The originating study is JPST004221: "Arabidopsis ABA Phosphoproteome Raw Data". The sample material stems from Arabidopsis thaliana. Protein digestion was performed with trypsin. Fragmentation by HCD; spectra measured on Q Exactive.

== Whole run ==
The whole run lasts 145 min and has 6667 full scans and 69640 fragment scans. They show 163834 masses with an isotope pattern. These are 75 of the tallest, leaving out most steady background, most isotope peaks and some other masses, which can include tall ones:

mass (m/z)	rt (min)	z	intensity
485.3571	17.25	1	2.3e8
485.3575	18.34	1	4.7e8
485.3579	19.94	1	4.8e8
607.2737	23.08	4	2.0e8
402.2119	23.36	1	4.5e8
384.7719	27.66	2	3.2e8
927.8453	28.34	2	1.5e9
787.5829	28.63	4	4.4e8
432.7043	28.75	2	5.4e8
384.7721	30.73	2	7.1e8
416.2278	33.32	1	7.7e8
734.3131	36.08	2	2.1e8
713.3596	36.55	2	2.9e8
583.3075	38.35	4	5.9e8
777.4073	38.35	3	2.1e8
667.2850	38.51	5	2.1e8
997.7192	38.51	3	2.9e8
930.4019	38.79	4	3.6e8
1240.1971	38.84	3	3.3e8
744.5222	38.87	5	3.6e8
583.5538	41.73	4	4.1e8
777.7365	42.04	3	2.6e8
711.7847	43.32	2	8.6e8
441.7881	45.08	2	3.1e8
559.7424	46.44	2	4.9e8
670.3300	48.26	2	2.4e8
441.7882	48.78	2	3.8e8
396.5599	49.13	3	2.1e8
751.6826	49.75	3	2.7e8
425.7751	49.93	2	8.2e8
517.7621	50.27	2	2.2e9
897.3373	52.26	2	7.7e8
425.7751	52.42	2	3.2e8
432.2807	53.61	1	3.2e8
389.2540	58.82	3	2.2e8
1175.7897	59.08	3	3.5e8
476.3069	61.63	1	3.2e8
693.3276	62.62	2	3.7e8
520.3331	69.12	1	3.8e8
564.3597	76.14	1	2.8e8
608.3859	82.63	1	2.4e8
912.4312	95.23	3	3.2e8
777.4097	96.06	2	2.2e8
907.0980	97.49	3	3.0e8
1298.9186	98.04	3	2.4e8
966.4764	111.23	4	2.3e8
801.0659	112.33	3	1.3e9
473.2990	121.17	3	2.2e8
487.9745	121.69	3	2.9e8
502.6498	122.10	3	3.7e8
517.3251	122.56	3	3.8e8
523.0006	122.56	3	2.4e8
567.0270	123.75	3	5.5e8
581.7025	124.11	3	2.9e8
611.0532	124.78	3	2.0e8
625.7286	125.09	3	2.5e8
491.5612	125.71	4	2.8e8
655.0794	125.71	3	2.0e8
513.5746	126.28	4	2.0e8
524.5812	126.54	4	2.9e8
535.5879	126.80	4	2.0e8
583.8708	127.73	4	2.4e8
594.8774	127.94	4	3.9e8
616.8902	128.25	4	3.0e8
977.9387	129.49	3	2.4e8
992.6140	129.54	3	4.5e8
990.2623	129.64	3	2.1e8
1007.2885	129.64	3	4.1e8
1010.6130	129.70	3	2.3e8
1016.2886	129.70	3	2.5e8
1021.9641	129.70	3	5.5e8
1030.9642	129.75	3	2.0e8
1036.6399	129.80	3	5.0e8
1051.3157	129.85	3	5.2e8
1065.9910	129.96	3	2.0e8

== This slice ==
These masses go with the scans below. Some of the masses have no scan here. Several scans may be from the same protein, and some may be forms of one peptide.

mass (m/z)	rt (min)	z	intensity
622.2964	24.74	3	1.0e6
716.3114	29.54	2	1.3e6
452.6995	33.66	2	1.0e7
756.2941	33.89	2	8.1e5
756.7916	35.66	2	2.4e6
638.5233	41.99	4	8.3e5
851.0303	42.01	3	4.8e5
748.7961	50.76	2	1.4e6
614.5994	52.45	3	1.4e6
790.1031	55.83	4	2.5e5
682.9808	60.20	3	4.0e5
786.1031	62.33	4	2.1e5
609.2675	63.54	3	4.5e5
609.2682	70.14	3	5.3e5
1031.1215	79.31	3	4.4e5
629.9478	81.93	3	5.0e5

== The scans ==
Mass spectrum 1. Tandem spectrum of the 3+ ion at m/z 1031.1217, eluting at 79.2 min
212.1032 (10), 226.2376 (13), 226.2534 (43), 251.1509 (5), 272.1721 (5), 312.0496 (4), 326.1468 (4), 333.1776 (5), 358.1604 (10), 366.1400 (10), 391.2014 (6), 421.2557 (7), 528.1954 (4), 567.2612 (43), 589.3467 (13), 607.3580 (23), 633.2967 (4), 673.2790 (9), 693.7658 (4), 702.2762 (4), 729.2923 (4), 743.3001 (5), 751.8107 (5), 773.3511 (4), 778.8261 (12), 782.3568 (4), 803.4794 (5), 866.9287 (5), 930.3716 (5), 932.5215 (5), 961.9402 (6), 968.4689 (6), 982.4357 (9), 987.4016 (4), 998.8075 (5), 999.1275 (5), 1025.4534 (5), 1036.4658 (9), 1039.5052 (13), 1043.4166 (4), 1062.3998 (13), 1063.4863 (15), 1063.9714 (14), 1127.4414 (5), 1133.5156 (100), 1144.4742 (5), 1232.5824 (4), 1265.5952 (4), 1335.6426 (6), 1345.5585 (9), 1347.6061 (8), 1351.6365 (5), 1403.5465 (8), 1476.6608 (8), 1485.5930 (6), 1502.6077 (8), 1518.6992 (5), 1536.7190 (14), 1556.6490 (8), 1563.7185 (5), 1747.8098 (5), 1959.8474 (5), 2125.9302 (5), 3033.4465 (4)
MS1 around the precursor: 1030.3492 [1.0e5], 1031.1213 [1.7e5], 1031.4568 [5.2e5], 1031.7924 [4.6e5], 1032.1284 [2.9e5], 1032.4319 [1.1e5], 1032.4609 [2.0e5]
Candidate: GNTANNNNNETSGDVIEDVPGGEESMIGEK [probable]
Fragment annotation: 1133.52 is y11, 567.26 is y11^2, 358.16 is int IED, 212.10 is int PGG, 1036.47 is y10, 1403.55 is b14, 1476.66 is y14, 1502.61 is b15, 1347.61 is y13, 1485.59 is b15-NH3, 1144.47 is b11, 333.18 is y3, 1025.45 is parent-NH3^3, 1127.44 is b11-NH3, 1232.58 is y12, 1043.42 is b10, 326.15 is b4-H2O

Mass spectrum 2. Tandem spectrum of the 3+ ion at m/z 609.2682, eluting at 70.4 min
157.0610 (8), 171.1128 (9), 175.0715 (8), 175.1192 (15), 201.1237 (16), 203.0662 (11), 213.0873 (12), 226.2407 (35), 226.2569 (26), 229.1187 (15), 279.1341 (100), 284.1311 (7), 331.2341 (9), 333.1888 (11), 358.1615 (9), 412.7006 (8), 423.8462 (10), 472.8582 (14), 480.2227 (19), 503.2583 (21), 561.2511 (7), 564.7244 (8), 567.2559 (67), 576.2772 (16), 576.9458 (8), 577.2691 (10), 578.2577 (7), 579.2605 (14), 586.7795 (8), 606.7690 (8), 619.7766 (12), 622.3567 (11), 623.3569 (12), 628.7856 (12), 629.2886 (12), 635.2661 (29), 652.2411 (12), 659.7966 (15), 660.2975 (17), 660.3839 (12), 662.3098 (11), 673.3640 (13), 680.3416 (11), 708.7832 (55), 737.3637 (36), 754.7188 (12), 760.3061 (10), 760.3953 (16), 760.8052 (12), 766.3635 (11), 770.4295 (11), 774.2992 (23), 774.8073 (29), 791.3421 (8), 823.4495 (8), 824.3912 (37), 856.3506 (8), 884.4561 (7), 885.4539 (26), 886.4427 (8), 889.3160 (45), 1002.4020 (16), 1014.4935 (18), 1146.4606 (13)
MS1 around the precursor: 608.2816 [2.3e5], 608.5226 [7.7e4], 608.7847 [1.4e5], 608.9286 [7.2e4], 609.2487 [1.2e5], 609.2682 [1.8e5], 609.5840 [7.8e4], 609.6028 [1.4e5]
Candidate: KYSS(+79.97)MPDISGLSM(+15.99)SAR [likely] or KYS(+79.97)SMPDISGLSM(+15.99)SAR [unlikely]
Fragment annotation, taking the likeliest candidate: 567.26 is y5, 889.32 is b7, 824.39 is y8, 737.36 is y7, 774.30 is b6, 503.26 is y5-CH4SO, 480.22 is y4, 760.40 is y8-CH4SO, 1002.40 is b8, 175.12 is y1, 579.26 is b5-H3PO4, 673.36 is y7-CH4SO, 1146.46 is b10, 680.34 is y6, 333.19 is y3, 791.34 is b7-H3PO4, 564.72 is b10-H2O^2, 412.70 is y8^2, 284.13 is y5^2

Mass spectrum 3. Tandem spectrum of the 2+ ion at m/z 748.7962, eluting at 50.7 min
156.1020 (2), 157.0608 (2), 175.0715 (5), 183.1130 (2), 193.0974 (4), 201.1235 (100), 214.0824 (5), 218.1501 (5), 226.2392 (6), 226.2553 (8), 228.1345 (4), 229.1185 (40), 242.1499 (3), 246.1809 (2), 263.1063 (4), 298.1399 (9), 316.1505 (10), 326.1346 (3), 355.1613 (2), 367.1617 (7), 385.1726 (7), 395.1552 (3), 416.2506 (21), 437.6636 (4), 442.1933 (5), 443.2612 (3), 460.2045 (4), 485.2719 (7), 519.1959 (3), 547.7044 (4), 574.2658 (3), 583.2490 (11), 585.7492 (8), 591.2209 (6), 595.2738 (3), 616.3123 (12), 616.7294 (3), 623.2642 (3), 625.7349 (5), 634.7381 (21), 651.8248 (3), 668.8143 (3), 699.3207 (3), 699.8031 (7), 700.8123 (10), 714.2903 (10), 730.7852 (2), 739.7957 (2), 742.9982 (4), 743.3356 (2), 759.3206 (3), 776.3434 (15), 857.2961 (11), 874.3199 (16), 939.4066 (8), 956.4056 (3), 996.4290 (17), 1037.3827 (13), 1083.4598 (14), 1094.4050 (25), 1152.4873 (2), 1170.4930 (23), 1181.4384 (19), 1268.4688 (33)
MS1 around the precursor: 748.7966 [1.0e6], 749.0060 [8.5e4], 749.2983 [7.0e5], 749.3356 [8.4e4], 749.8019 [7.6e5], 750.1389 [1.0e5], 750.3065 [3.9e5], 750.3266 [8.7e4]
Candidate: DISSGYC(+57.02)MS(+79.97)PTAK [confident]
Fragment annotation: 201.12 is a2, 229.12 is b2, 1268.47 is y11, 1094.41 is y9, 1170.49 is y11-H3PO4, 634.74 is y11^2, 416.25 is y4, 1181.44 is y10, 996.43 is y9-H3PO4, 874.32 is y7, 776.34 is y7-H3PO4, 1083.46 is y10-H3PO4, 1037.38 is y8, 616.31 is y6-H3PO4, 583.25 is y5, 857.30 is y7-NH3, 316.15 is b3, 714.29 is y6, 298.14 is b3-H2O, 585.75 is y11-H3PO4^2, 939.41 is y8-H3PO4, 699.80 is parent-H3PO4^2, 485.27 is y5-H3PO4, 385.17 is b4-H2O, 591.22 is y10^2, 175.07 is int SS, 218.15 is y2, 442.19 is b5-H2O, 625.73 is y11-H2O^2, 460.20 is b5, 437.66 is y7^2, 547.70 is y9^2, 395.16 is int SSGY, 595.27 is a6, 519.20 is y8^2, 623.26 is b6, 157.06 is int SS-H2O, 739.80 is parent-H2O^2

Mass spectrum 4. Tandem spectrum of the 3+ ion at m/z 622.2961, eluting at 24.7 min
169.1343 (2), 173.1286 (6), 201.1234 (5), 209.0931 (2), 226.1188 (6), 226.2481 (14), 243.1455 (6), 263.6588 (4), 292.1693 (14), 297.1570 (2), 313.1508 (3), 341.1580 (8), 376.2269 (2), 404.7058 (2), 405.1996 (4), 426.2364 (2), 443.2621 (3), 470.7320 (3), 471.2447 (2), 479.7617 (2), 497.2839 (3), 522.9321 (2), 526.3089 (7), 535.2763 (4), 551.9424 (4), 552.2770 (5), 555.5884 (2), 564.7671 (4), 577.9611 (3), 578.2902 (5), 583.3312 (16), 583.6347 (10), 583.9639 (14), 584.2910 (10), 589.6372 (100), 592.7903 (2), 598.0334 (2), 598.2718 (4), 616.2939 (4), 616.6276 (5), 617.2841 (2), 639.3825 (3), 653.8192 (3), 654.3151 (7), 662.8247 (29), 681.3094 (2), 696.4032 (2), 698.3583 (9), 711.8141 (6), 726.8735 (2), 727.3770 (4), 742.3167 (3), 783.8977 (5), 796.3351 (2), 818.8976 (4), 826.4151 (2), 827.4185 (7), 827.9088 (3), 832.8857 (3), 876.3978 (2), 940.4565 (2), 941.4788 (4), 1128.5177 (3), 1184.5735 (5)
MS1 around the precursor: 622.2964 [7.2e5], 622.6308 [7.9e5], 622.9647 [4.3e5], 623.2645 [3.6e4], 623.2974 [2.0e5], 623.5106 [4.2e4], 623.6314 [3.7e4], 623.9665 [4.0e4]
Candidate: LSNKPVGMNQDGPGS(+79.97)RK [confident]
Fragment annotation: 589.64 is parent-H3PO4^3, 662.82 is y13-H3PO4^2, 583.33 is y6-H3PO4, 292.17 is y6-H3PO4^2, 698.36 is y7-H3PO4, 341.16 is y6^2, 526.31 is y5-H3PO4, 711.81 is y13^2, 173.13 is a2, 243.15 is int NK, 616.63 is parent-H2O^3+i, 201.12 is b2, 783.90 is y15-H3PO4^2, 1184.57 is b11, 263.66 is y5-H3PO4^2, 564.77 is y11-H3PO4^2, 941.48 is b9, 616.29 is parent-H2O^3, 535.28 is b10^2, 727.38 is y14-H3PO4^2+i, 470.73 is y9-H3PO4^2, 443.26 is b4, 832.89 is y15^2, 639.38 is b6, 1128.52 is y11-H3PO4, 826.42 is y8-H3PO4, 592.79 is b11^2, 471.24 is b9^2, 940.46 is y9-H3PO4, 796.34 is y7, 876.40 is y16^2, 726.87 is y14-H3PO4^2, 681.31 is y6, 696.40 is b7, 297.16 is b3-H2O, 555.59 is y15^3, 426.24 is b4-NH3

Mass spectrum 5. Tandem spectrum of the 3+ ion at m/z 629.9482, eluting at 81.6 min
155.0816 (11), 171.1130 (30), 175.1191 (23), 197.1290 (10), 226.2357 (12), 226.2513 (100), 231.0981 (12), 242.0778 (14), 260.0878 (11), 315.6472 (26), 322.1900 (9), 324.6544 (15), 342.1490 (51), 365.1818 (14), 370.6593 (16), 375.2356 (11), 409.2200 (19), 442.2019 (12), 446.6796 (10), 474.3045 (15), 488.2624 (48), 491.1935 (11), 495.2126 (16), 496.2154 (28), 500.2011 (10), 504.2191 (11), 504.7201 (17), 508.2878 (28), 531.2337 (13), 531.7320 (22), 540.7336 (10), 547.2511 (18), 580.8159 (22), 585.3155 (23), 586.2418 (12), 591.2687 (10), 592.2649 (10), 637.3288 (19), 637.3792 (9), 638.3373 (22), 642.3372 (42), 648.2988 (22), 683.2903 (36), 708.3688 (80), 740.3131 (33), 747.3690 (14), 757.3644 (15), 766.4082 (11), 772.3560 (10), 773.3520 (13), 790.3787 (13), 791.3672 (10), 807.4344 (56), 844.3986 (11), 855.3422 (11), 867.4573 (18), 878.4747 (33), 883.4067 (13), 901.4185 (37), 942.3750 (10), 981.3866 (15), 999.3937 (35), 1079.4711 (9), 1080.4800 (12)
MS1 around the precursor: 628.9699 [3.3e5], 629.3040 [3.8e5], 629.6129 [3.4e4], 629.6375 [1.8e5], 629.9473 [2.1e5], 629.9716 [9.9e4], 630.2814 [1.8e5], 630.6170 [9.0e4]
Candidate: AAPTSNFTVGSDGPPS(+79.97)FR [confident]
Fragment annotation: 342.15 is y5^2, 488.26 is y4-H3PO4, 642.34 is y6-H3PO4, 901.42 is y9-H3PO4, 683.29 is y5, 999.39 is y9, 740.31 is y6, 585.32 is y5-H3PO4, 175.12 is y1, 648.30 is int PTSNFT, 547.25 is int PTSNF, 370.66 is y6^2, 981.39 is y9-H2O, 757.36 is y7-H3PO4, 242.08 is int GSD-H2O, 773.35 is b8-NH3, 790.38 is b8, 586.24 is y4, 844.40 is y8-H3PO4, 260.09 is int GSD, 855.34 is y7, 491.19 is y9-H2O^2, 772.36 is b8-H2O, 942.38 is y8, 500.20 is y9^2, 540.73 is y10-H2O^2, 322.19 is y2
Probable second peptide in the scan: AVC(+57.02)M(+15.99)ISNNTAVAEVFSR/3 at m/z 628.97, with 171.11 is b2, 409.22 is y3, 508.29 is y4, 637.33 is y5, 708.37 is y6, 807.43 is y7, 878.47 is y8

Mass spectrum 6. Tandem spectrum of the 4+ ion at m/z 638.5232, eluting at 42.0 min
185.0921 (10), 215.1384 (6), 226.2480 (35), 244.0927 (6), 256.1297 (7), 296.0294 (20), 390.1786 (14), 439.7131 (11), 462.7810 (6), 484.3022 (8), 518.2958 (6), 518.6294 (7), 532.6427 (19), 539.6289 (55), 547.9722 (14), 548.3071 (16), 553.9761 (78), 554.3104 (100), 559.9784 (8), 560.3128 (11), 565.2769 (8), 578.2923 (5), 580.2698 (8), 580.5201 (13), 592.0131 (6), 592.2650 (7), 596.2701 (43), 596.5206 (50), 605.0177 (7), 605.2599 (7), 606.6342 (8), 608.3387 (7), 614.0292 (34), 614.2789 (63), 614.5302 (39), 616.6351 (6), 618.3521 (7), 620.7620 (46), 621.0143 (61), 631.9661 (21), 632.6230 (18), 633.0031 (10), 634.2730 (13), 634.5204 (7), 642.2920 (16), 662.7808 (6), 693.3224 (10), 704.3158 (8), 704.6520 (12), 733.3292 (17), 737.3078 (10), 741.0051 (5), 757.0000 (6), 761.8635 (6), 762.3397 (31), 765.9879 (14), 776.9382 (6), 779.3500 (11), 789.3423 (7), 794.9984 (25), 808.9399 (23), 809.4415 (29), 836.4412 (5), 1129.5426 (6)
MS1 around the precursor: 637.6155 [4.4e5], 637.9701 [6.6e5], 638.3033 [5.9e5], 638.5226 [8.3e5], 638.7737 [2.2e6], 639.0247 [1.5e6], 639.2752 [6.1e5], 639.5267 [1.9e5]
Candidate: APSSSEGWEHQQPAT(+79.97)VHGYQM(+15.99)K [probable]
Fragment annotation: 614.28 is parent-H3PO4^4+i, 621.01 is y21^4+i, 620.76 is y21^4, 614.53 is parent-H3PO4^4+2i, 614.03 is parent-H3PO4^4, 795.00 is y20^3, 642.29 is y5, 765.99 is y19^3, 390.18 is y6^2, 634.27 is parent-NH3^4, 779.35 is y6, 439.71 is y7^2, 565.28 is y10-H3PO4^2, 256.13 is b3, 634.52 is parent-NH3^4+i, 605.26 is y10-H2O^2, 1129.54 is y10-H3PO4, 662.78 is b12^2, 761.86 is y13-H3PO4^2, 578.29 is y5-CH4SO

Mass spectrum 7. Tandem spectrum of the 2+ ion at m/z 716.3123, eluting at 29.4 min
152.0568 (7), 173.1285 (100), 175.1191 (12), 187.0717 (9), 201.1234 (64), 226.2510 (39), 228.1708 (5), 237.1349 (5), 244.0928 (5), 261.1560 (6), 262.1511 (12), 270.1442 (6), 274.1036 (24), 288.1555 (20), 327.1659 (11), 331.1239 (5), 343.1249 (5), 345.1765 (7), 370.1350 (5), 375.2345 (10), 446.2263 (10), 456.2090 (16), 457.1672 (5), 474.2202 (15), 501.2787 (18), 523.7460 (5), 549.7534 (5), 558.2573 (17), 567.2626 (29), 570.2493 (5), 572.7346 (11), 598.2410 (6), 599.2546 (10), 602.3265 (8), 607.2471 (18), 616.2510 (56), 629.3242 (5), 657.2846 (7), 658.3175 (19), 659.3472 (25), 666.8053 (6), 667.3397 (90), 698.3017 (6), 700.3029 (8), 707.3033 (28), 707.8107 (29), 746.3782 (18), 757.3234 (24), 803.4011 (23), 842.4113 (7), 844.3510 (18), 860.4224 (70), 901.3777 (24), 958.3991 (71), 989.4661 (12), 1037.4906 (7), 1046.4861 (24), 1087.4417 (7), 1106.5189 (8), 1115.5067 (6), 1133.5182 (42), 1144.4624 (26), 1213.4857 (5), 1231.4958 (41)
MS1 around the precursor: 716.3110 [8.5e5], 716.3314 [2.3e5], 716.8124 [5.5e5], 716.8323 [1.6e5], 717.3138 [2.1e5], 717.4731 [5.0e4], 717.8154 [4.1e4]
Candidate: SLSGEGGSGTGS(+79.97)LSR [confident]
Fragment annotation: 173.13 is a2, 958.40 is y10, 860.42 is y10-H3PO4, 201.12 is b2, 616.25 is y13^2, 1133.52 is y13-H3PO4, 1231.50 is y13, 567.26 is y13-H3PO4^2, 707.81 is parent-H2O^2+i, 707.30 is parent-H2O^2, 1144.46 is y12, 659.35 is y7-H3PO4, 757.32 is y7, 901.38 is y9, 1046.49 is y12-H3PO4, 274.10 is int SGE, 803.40 is y9-H3PO4, 288.16 is b3, 844.35 is y8, 746.38 is y8-H3PO4, 607.25 is y13-H2O^2, 501.28 is y5-H3PO4, 456.21 is b5-H2O, 474.22 is b5, 262.15 is y2, 175.12 is y1, 989.47 is y11-H3PO4, 327.17 is b4-H2O, 572.73 is y12^2, 446.23 is a5, 599.25 is y5, 375.23 is y3, 187.07 is int GE, 700.30 is y6, 602.33 is y6-H3PO4, 1087.44 is y11, 345.18 is b4, 657.28 is b8-H2O, 270.14 is b3-H2O, 1213.49 is y13-H2O, 570.25 is b7-H2O, 523.75 is y12-H3PO4^2, 331.12 is int SGEG, 244.09 is int GEG

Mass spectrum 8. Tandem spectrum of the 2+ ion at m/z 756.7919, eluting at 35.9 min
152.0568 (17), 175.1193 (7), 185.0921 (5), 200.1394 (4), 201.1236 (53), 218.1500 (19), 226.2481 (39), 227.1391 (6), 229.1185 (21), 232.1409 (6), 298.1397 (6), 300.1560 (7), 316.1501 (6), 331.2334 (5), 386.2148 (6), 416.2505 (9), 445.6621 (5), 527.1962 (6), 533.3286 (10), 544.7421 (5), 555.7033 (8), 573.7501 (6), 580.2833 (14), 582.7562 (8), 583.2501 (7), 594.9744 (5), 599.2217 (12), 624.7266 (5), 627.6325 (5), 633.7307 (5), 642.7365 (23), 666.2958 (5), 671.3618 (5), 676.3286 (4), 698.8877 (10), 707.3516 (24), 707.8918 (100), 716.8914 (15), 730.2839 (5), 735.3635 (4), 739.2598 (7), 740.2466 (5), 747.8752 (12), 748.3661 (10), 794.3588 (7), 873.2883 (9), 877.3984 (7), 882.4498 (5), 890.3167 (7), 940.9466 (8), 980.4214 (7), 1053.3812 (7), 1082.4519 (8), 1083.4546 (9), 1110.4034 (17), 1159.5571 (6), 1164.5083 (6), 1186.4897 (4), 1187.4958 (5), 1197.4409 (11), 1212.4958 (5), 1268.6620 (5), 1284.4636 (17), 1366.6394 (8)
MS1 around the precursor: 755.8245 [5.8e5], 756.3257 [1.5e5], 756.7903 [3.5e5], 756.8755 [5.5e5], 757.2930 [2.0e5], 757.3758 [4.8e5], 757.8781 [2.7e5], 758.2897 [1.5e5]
Against scan 3, this peptide measures about 15.99 Da heavier. Recurring here: that scan's b2, b3, y2, y4 and y5. Moved by the same mass, divided by the ion's charge: scan 3's y6 to 730.28, y7 to 890.32, y7^2 to 445.66, y8 to 1053.38, y8^2 to 527.20.
Candidate: DISSGYC(+57.02)M(+15.99)S(+79.97)PTAK [probable]
Fragment annotation: 201.12 is a2, 642.74 is y11^2, 229.12 is b2, 218.15 is y2, 1284.46 is y11, 1110.40 is y9, 599.22 is y10^2, 1197.44 is y10, 873.29 is y7-NH3, 416.25 is y4, 555.70 is y9^2, 583.25 is y5, 890.32 is y7, 1053.38 is y8, 298.14 is b3-H2O, 316.15 is b3, 527.20 is y8^2, 1187.50 is y11-H3PO4+i, 633.73 is y11-H2O^2, 730.28 is y6, 445.66 is y7^2, 1186.49 is y11-H3PO4, 200.14 is y2-H2O

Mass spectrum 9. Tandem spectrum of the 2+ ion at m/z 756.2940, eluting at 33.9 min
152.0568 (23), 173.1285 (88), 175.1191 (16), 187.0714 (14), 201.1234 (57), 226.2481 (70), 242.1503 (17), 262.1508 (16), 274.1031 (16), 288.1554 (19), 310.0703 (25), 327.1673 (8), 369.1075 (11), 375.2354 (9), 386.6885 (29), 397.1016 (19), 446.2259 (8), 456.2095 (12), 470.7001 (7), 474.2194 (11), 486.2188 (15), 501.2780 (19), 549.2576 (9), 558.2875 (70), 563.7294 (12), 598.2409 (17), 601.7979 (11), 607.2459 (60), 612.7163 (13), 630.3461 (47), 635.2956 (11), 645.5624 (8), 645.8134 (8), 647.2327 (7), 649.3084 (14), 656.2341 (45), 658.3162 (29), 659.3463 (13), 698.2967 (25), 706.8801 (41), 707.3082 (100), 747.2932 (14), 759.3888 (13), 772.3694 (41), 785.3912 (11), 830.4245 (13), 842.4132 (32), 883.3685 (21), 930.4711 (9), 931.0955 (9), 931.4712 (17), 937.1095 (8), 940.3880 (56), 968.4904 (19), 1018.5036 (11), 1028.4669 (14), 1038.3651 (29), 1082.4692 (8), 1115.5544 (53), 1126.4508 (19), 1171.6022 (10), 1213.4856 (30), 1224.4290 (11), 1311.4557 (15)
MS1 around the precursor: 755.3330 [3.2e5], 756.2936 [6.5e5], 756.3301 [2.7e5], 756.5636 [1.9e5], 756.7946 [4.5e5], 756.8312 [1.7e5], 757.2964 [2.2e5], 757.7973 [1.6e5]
Against scan 7, the neutral mass is about 79.96 Da heavier. Shared peaks include scan 7's b2, b3, b5, y1, y2 and y3. Moved by the same mass, divided by the ion's charge: that scan's y10 to 1038.37, y12 to 1224.43, y12^2 to 612.72, y13 to 1311.46, y13^2 to 656.23.
Candidate: SLSGEGGS(+79.97)GTGS(+79.97)LSR [probable]
Fragment annotation: 707.31 is parent-H3PO4^2, 173.13 is a2, 607.25 is y13-H3PO4^2, 201.12 is b2, 940.39 is y10-H3PO4, 656.23 is y13^2, 1213.49 is y13-H3PO4, 1038.37 is y10, 883.37 is y9-H3PO4, 501.28 is y5-H3PO4, 1126.45 is y12-H3PO4, 288.16 is b3, 274.10 is int SGE, 262.15 is y2, 175.12 is y1, 1311.46 is y13, 747.29 is parent-H2O^2, 187.07 is int GE, 659.35 is y7-H3PO4, 612.72 is y12^2, 563.73 is y12-H3PO4^2, 456.21 is b5-H2O, 474.22 is b5, 1224.43 is y12, 375.24 is y3, 446.23 is a5, 327.17 is b4-H2O, 470.70 is y10-H3PO4^2, 647.23 is y13-H2O^2

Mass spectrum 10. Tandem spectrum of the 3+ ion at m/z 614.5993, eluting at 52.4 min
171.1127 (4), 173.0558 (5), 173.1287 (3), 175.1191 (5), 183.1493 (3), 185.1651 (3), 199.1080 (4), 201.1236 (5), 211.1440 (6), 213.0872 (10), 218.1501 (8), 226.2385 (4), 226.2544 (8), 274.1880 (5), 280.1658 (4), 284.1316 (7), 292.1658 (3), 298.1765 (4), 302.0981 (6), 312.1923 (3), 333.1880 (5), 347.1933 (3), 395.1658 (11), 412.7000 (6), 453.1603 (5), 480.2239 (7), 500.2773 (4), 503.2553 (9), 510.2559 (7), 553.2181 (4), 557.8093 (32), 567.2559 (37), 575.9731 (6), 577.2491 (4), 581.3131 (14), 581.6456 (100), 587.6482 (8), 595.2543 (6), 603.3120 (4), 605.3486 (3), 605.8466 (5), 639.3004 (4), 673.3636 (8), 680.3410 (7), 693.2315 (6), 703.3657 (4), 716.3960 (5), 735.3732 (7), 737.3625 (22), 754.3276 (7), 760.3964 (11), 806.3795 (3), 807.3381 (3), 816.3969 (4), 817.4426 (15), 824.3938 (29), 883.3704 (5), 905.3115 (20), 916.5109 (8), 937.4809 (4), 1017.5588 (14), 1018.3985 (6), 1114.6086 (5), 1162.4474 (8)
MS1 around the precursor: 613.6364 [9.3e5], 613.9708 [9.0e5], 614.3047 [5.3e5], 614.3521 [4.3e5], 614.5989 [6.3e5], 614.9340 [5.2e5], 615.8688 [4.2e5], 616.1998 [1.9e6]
Candidate: KYS(+79.97)SM(+15.99)PDISGLSM(+15.99)SAR [possible] or KYSS(+79.97)M(+15.99)PDISGLSM(+15.99)SAR [possible]
Fragment annotation, taking the likeliest candidate: 567.26 is y5, 824.39 is y8, 737.36 is y7, 905.31 is b7, 760.40 is y8-CH4SO, 503.26 is y5-CH4SO, 1162.45 is b10, 673.36 is y7-CH4SO, 680.34 is y6, 480.22 is y4, 284.13 is y5^2, 1018.40 is b8, 595.25 is b5-H3PO4, 693.23 is b5, 412.70 is y8^2, 333.19 is y3, 175.12 is y1, 453.16 is b7^2, 553.22 is b9^2, 937.48 is y9, 292.17 is b2, 807.34 is b7-H3PO4, 806.38 is y8-H2O
Probable second peptide in the scan: IPTVTIEQAQK/2 at m/z 614.35, with 211.14 is b2, 312.19 is b3, 603.31 is y5, 716.40 is y6, 817.44 is y7, 916.51 is y8, 1017.56 is y9, 1114.61 is y10

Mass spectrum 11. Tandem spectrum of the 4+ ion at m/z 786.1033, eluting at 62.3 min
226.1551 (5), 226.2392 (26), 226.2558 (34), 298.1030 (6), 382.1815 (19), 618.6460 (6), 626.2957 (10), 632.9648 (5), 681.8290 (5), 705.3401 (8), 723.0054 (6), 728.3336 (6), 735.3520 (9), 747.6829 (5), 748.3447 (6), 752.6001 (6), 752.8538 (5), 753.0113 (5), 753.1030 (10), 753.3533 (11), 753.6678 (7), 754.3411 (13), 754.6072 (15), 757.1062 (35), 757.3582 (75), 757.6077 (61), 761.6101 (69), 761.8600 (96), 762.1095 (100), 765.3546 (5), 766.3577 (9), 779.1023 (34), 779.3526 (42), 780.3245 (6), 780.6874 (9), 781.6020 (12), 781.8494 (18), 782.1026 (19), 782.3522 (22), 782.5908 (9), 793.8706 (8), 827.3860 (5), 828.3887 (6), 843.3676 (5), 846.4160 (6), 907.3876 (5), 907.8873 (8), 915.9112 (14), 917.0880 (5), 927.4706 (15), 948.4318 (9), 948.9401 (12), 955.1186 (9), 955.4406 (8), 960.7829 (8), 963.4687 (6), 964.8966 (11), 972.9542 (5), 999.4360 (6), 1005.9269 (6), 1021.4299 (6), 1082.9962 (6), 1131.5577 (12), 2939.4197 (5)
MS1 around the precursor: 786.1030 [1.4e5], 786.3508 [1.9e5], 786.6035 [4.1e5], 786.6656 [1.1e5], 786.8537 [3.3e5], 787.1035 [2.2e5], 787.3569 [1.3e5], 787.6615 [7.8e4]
Candidate: YS(+79.97)SLRAPSSSEGWEHQQPATVHGYQMK [unlikely] or YSS(+79.97)LRAPSSSEGWEHQQPATVHGYQMK [unlikely] or YSSLRAPS(+79.97)SSEGWEHQQPATVHGYQMK [unlikely] or YSSLRAPSS(+79.97)SEGWEHQQPATVHGYQMK [unlikely]
Fragment annotation, taking the likeliest candidate: 762.11 is parent-H3PO4^4+2i, 761.86 is parent-H3PO4^4+i, 761.61 is parent-H3PO4^4, 782.35 is parent-NH3^4+2i, 382.18 is y6^2, 782.10 is parent-NH3^4+i, 781.85 is parent-NH3^4, 948.94 is y16^2, 781.60 is parent-H2O^4, 1131.56 is y10, 626.30 is y5, 1005.93 is b17^2, 963.47 is y8, 827.39 is y14^2, 632.96 is y16^3, 681.83 is y24^4

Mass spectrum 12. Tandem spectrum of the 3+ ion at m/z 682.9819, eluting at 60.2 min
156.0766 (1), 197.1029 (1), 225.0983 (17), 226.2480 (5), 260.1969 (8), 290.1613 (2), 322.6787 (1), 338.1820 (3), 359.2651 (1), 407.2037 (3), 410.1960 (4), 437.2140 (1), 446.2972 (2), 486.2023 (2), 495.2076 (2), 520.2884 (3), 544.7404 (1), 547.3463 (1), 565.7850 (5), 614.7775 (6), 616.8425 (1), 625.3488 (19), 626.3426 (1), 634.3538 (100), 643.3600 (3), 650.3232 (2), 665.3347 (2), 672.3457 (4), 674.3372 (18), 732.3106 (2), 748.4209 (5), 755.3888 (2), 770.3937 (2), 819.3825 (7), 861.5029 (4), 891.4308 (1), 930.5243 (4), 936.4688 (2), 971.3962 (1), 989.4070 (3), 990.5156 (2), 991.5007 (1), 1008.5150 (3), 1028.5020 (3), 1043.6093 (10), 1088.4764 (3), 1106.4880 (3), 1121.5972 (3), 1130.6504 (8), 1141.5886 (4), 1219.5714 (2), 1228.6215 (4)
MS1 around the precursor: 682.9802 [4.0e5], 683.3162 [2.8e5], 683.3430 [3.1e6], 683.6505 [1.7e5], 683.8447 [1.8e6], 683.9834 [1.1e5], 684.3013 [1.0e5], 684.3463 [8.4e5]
Candidate: ARPSPYM(+15.99)PPPS(+79.97)PWTNPR [probable]
Fragment annotation: 819.38 is b7, 614.78 is y10^2, 565.79 is y10-H3PO4^2, 672.35 is b6, 410.20 is b7^2, 936.47 is y8-H3PO4, 650.32 is parent-H3PO4^3, 770.39 is y6

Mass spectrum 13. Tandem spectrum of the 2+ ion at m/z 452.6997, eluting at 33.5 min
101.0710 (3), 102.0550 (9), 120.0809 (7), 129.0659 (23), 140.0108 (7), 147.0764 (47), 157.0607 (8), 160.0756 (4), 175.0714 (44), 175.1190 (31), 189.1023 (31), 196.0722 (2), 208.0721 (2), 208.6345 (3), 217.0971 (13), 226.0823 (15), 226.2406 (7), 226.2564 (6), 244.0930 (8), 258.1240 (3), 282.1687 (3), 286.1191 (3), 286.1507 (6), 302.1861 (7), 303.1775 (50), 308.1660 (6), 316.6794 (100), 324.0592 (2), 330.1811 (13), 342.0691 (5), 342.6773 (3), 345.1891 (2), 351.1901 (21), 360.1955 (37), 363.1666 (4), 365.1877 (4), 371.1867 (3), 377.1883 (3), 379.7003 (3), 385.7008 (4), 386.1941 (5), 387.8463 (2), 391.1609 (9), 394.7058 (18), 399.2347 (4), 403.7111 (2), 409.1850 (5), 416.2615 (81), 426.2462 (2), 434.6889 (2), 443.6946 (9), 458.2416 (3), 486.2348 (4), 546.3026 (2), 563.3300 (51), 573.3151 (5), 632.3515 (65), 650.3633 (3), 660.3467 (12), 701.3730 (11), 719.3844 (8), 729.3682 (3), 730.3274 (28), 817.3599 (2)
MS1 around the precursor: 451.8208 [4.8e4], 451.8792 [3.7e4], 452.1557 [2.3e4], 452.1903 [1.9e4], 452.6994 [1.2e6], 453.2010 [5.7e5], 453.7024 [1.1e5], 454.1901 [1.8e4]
Candidate: SSS(+79.97)FLQR [confident]
Fragment annotation: 316.68 is y5-H3PO4^2, 416.26 is y3, 632.35 is y5-H3PO4, 563.33 is y4, 303.18 is y2, 147.08 is a2, 175.07 is b2, 360.20 is y6-H3PO4^2, 175.12 is y1, 730.33 is y5, 391.16 is b4-H3PO4, 443.69 is parent-H2O^2, 244.09 is b3-H3PO4, 719.38 is y6-H3PO4, 157.06 is b2-H2O, 120.08 is immonium F, 286.15 is y2-NH3, 409.19 is y6^2, 342.07 is b3, 399.23 is y3-NH3, 101.07 is immonium Q, 282.17 is y4^2, 546.30 is y4-NH3, 324.06 is b3-H2O, 403.71 is parent-H3PO4^2, 817.36 is y6

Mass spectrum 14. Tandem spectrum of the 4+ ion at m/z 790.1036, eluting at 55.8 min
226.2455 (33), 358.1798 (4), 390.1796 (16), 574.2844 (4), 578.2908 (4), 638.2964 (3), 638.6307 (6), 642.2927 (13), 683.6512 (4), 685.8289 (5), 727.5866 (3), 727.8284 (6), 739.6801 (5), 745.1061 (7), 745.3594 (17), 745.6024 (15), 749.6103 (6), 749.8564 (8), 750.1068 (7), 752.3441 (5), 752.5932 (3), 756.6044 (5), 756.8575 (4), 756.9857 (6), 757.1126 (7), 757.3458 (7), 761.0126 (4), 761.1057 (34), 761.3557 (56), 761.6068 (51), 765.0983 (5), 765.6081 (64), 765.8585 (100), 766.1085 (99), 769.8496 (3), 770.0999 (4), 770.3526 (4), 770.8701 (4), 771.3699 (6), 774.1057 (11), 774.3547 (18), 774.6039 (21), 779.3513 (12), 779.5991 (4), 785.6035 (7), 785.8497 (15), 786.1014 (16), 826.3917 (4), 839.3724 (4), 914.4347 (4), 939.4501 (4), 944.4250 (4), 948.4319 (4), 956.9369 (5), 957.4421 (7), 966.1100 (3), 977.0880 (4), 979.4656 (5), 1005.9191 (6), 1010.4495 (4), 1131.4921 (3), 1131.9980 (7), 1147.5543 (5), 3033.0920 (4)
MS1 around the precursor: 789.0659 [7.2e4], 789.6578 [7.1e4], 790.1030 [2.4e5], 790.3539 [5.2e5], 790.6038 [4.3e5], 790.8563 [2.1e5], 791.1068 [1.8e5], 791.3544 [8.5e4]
Candidate: YS(+79.97)SLRAPSSSEGWEHQQPATVHGYQM(+15.99)K [unlikely] or YSSLRAPSS(+79.97)SEGWEHQQPATVHGYQM(+15.99)K [unlikely] or YSSLRAPS(+79.97)SSEGWEHQQPATVHGYQM(+15.99)K [unlikely] or YSS(+79.97)LRAPSSSEGWEHQQPATVHGYQM(+15.99)K [unlikely]
Fragment annotation, taking the likeliest candidate: 765.86 is parent-H3PO4^4+i, 766.11 is parent-H3PO4^4+2i, 765.61 is parent-H3PO4^4, 774.60 is parent-CH4SO^4+2i, 774.35 is parent-CH4SO^4+i, 786.10 is parent-NH3^4+i, 390.18 is y6^2, 785.85 is parent-NH3^4, 642.29 is y5, 779.35 is y6, 774.11 is parent-CH4SO^4, 957.44 is y16^2+i, 1132.00 is b20-H2O^2+i, 785.60 is parent-H2O^4, 638.63 is y16^3+i, 771.37 is y13^2+i, 1005.92 is b17^2, 685.83 is y24^4, 956.94 is y16^2, 1147.55 is y10, 979.47 is y8, 574.28 is y10^2, 948.43 is y16-NH3^2, 839.37 is b22^3, 826.39 is y14-H2O^2, 770.87 is y13^2, 358.18 is y6-CH4SO^2, 578.29 is y5-CH4SO, 1131.49 is b20-H2O^2, 638.30 is y16^3

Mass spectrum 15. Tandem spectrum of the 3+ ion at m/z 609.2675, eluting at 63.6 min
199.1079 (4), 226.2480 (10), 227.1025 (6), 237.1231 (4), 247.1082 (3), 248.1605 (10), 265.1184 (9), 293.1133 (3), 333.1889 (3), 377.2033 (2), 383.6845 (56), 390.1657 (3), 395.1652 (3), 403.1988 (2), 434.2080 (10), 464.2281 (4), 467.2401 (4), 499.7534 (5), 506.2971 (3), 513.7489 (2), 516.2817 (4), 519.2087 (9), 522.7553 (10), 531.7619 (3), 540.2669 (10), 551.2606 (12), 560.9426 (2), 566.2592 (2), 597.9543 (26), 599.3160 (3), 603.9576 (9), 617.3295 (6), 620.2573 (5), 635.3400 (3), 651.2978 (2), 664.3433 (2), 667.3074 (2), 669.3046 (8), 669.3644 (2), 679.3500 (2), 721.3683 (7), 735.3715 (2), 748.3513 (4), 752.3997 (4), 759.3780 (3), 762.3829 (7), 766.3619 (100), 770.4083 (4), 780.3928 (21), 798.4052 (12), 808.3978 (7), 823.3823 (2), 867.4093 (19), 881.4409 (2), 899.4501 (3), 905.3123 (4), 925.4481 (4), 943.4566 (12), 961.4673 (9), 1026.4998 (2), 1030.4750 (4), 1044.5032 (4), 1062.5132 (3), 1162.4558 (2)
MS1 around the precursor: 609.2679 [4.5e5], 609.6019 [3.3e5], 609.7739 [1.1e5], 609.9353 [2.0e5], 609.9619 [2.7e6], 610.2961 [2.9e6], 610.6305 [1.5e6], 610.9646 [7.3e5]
Candidate: KYSS(+79.97)M(+15.99)PDISGLSMSAR [possible] or KY(+79.97)SSM(+15.99)PDISGLSMSAR [unlikely] or KYS(+79.97)SM(+15.99)PDISGLSMSAR [unlikely]
Fragment annotation, taking the likeliest candidate: 551.26 is y5, 808.40 is y8, 721.37 is y7, 905.31 is b7, 464.23 is y4, 333.19 is y3, 1162.46 is b10, 664.34 is y6
Probable second peptide in the scan: EYKLTYYTPEYETK/3 at m/z 609.96, with 248.16 is y2, 293.11 is b2, 377.20 is y3, 540.27 is y4, 635.34 is b5, 669.30 is y5, 766.36 is y6, 798.41 is b6, 867.41 is y7, 961.47 is b7, 1030.48 is y8, 1062.51 is b8

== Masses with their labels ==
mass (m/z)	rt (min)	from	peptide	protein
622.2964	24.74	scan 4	LSNKPVGMNQDGPGS(+79.97)RK	EIN2
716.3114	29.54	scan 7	SLSGEGGSGTGS(+79.97)LSR	EIN2
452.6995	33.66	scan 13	SSS(+79.97)FLQR	KNAT4 (or a close relative)
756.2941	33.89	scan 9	SLSGEGGS(+79.97)GTGS(+79.97)LSR	EIN2
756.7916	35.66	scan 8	DISSGYC(+57.02)M(+15.99)S(+79.97)PTAK	EIN2
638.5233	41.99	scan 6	APSSSEGWEHQQPAT(+79.97)VHGYQM(+15.99)K	EIN2
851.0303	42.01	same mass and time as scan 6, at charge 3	APSSSEGWEHQQPAT(+79.97)VHGYQM(+15.99)K	EIN2
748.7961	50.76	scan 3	DISSGYC(+57.02)MS(+79.97)PTAK	EIN2
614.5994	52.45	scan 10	KYS(+79.97)SM(+15.99)PDISGLSM(+15.99)SAR (site uncertain)	EIN2
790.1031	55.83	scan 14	YS(+79.97)SLRAPSSSEGWEHQQPATVHGYQM(+15.99)K (only a guess)	EIN2, if the peptide is right
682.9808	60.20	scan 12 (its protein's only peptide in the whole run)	ARPSPYM(+15.99)PPPS(+79.97)PWTNPR	F22G5.14 (Q9LNX1) (rests on one peptide)
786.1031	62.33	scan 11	YS(+79.97)SLRAPSSSEGWEHQQPATVHGYQMK (only a guess)	EIN2, if the peptide is right
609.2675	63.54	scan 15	KYSS(+79.97)M(+15.99)PDISGLSMSAR (site uncertain)	EIN2
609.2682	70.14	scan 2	KYSS(+79.97)MPDISGLSM(+15.99)SAR (site uncertain)	EIN2
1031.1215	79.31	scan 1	GNTANNNNNETSGDVIEDVPGGEESMIGEK	KNAT4
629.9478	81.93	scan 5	AAPTSNFTVGSDGPPS(+79.97)FR	EIN2

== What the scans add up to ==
- Scans 1 and 13: 2 peptides of Homeobox protein knotted-1-like 4 (KNAT4, P48001). These scans cover residues 76-112 of its 393 residues. 1 of the peptides could also come from a close relative.
- Scans 2, 3, 4, 5, 6, 7, 8, 9, 10 and 15: 6 peptides of Ethylene-insensitive protein 2 (EIN2, Q9S814). These scans cover residues 630-662, 723-735, 805-826, 921-936 and 1269-1285 of its 1294 residues. Scans 11 and 14 may belong here too.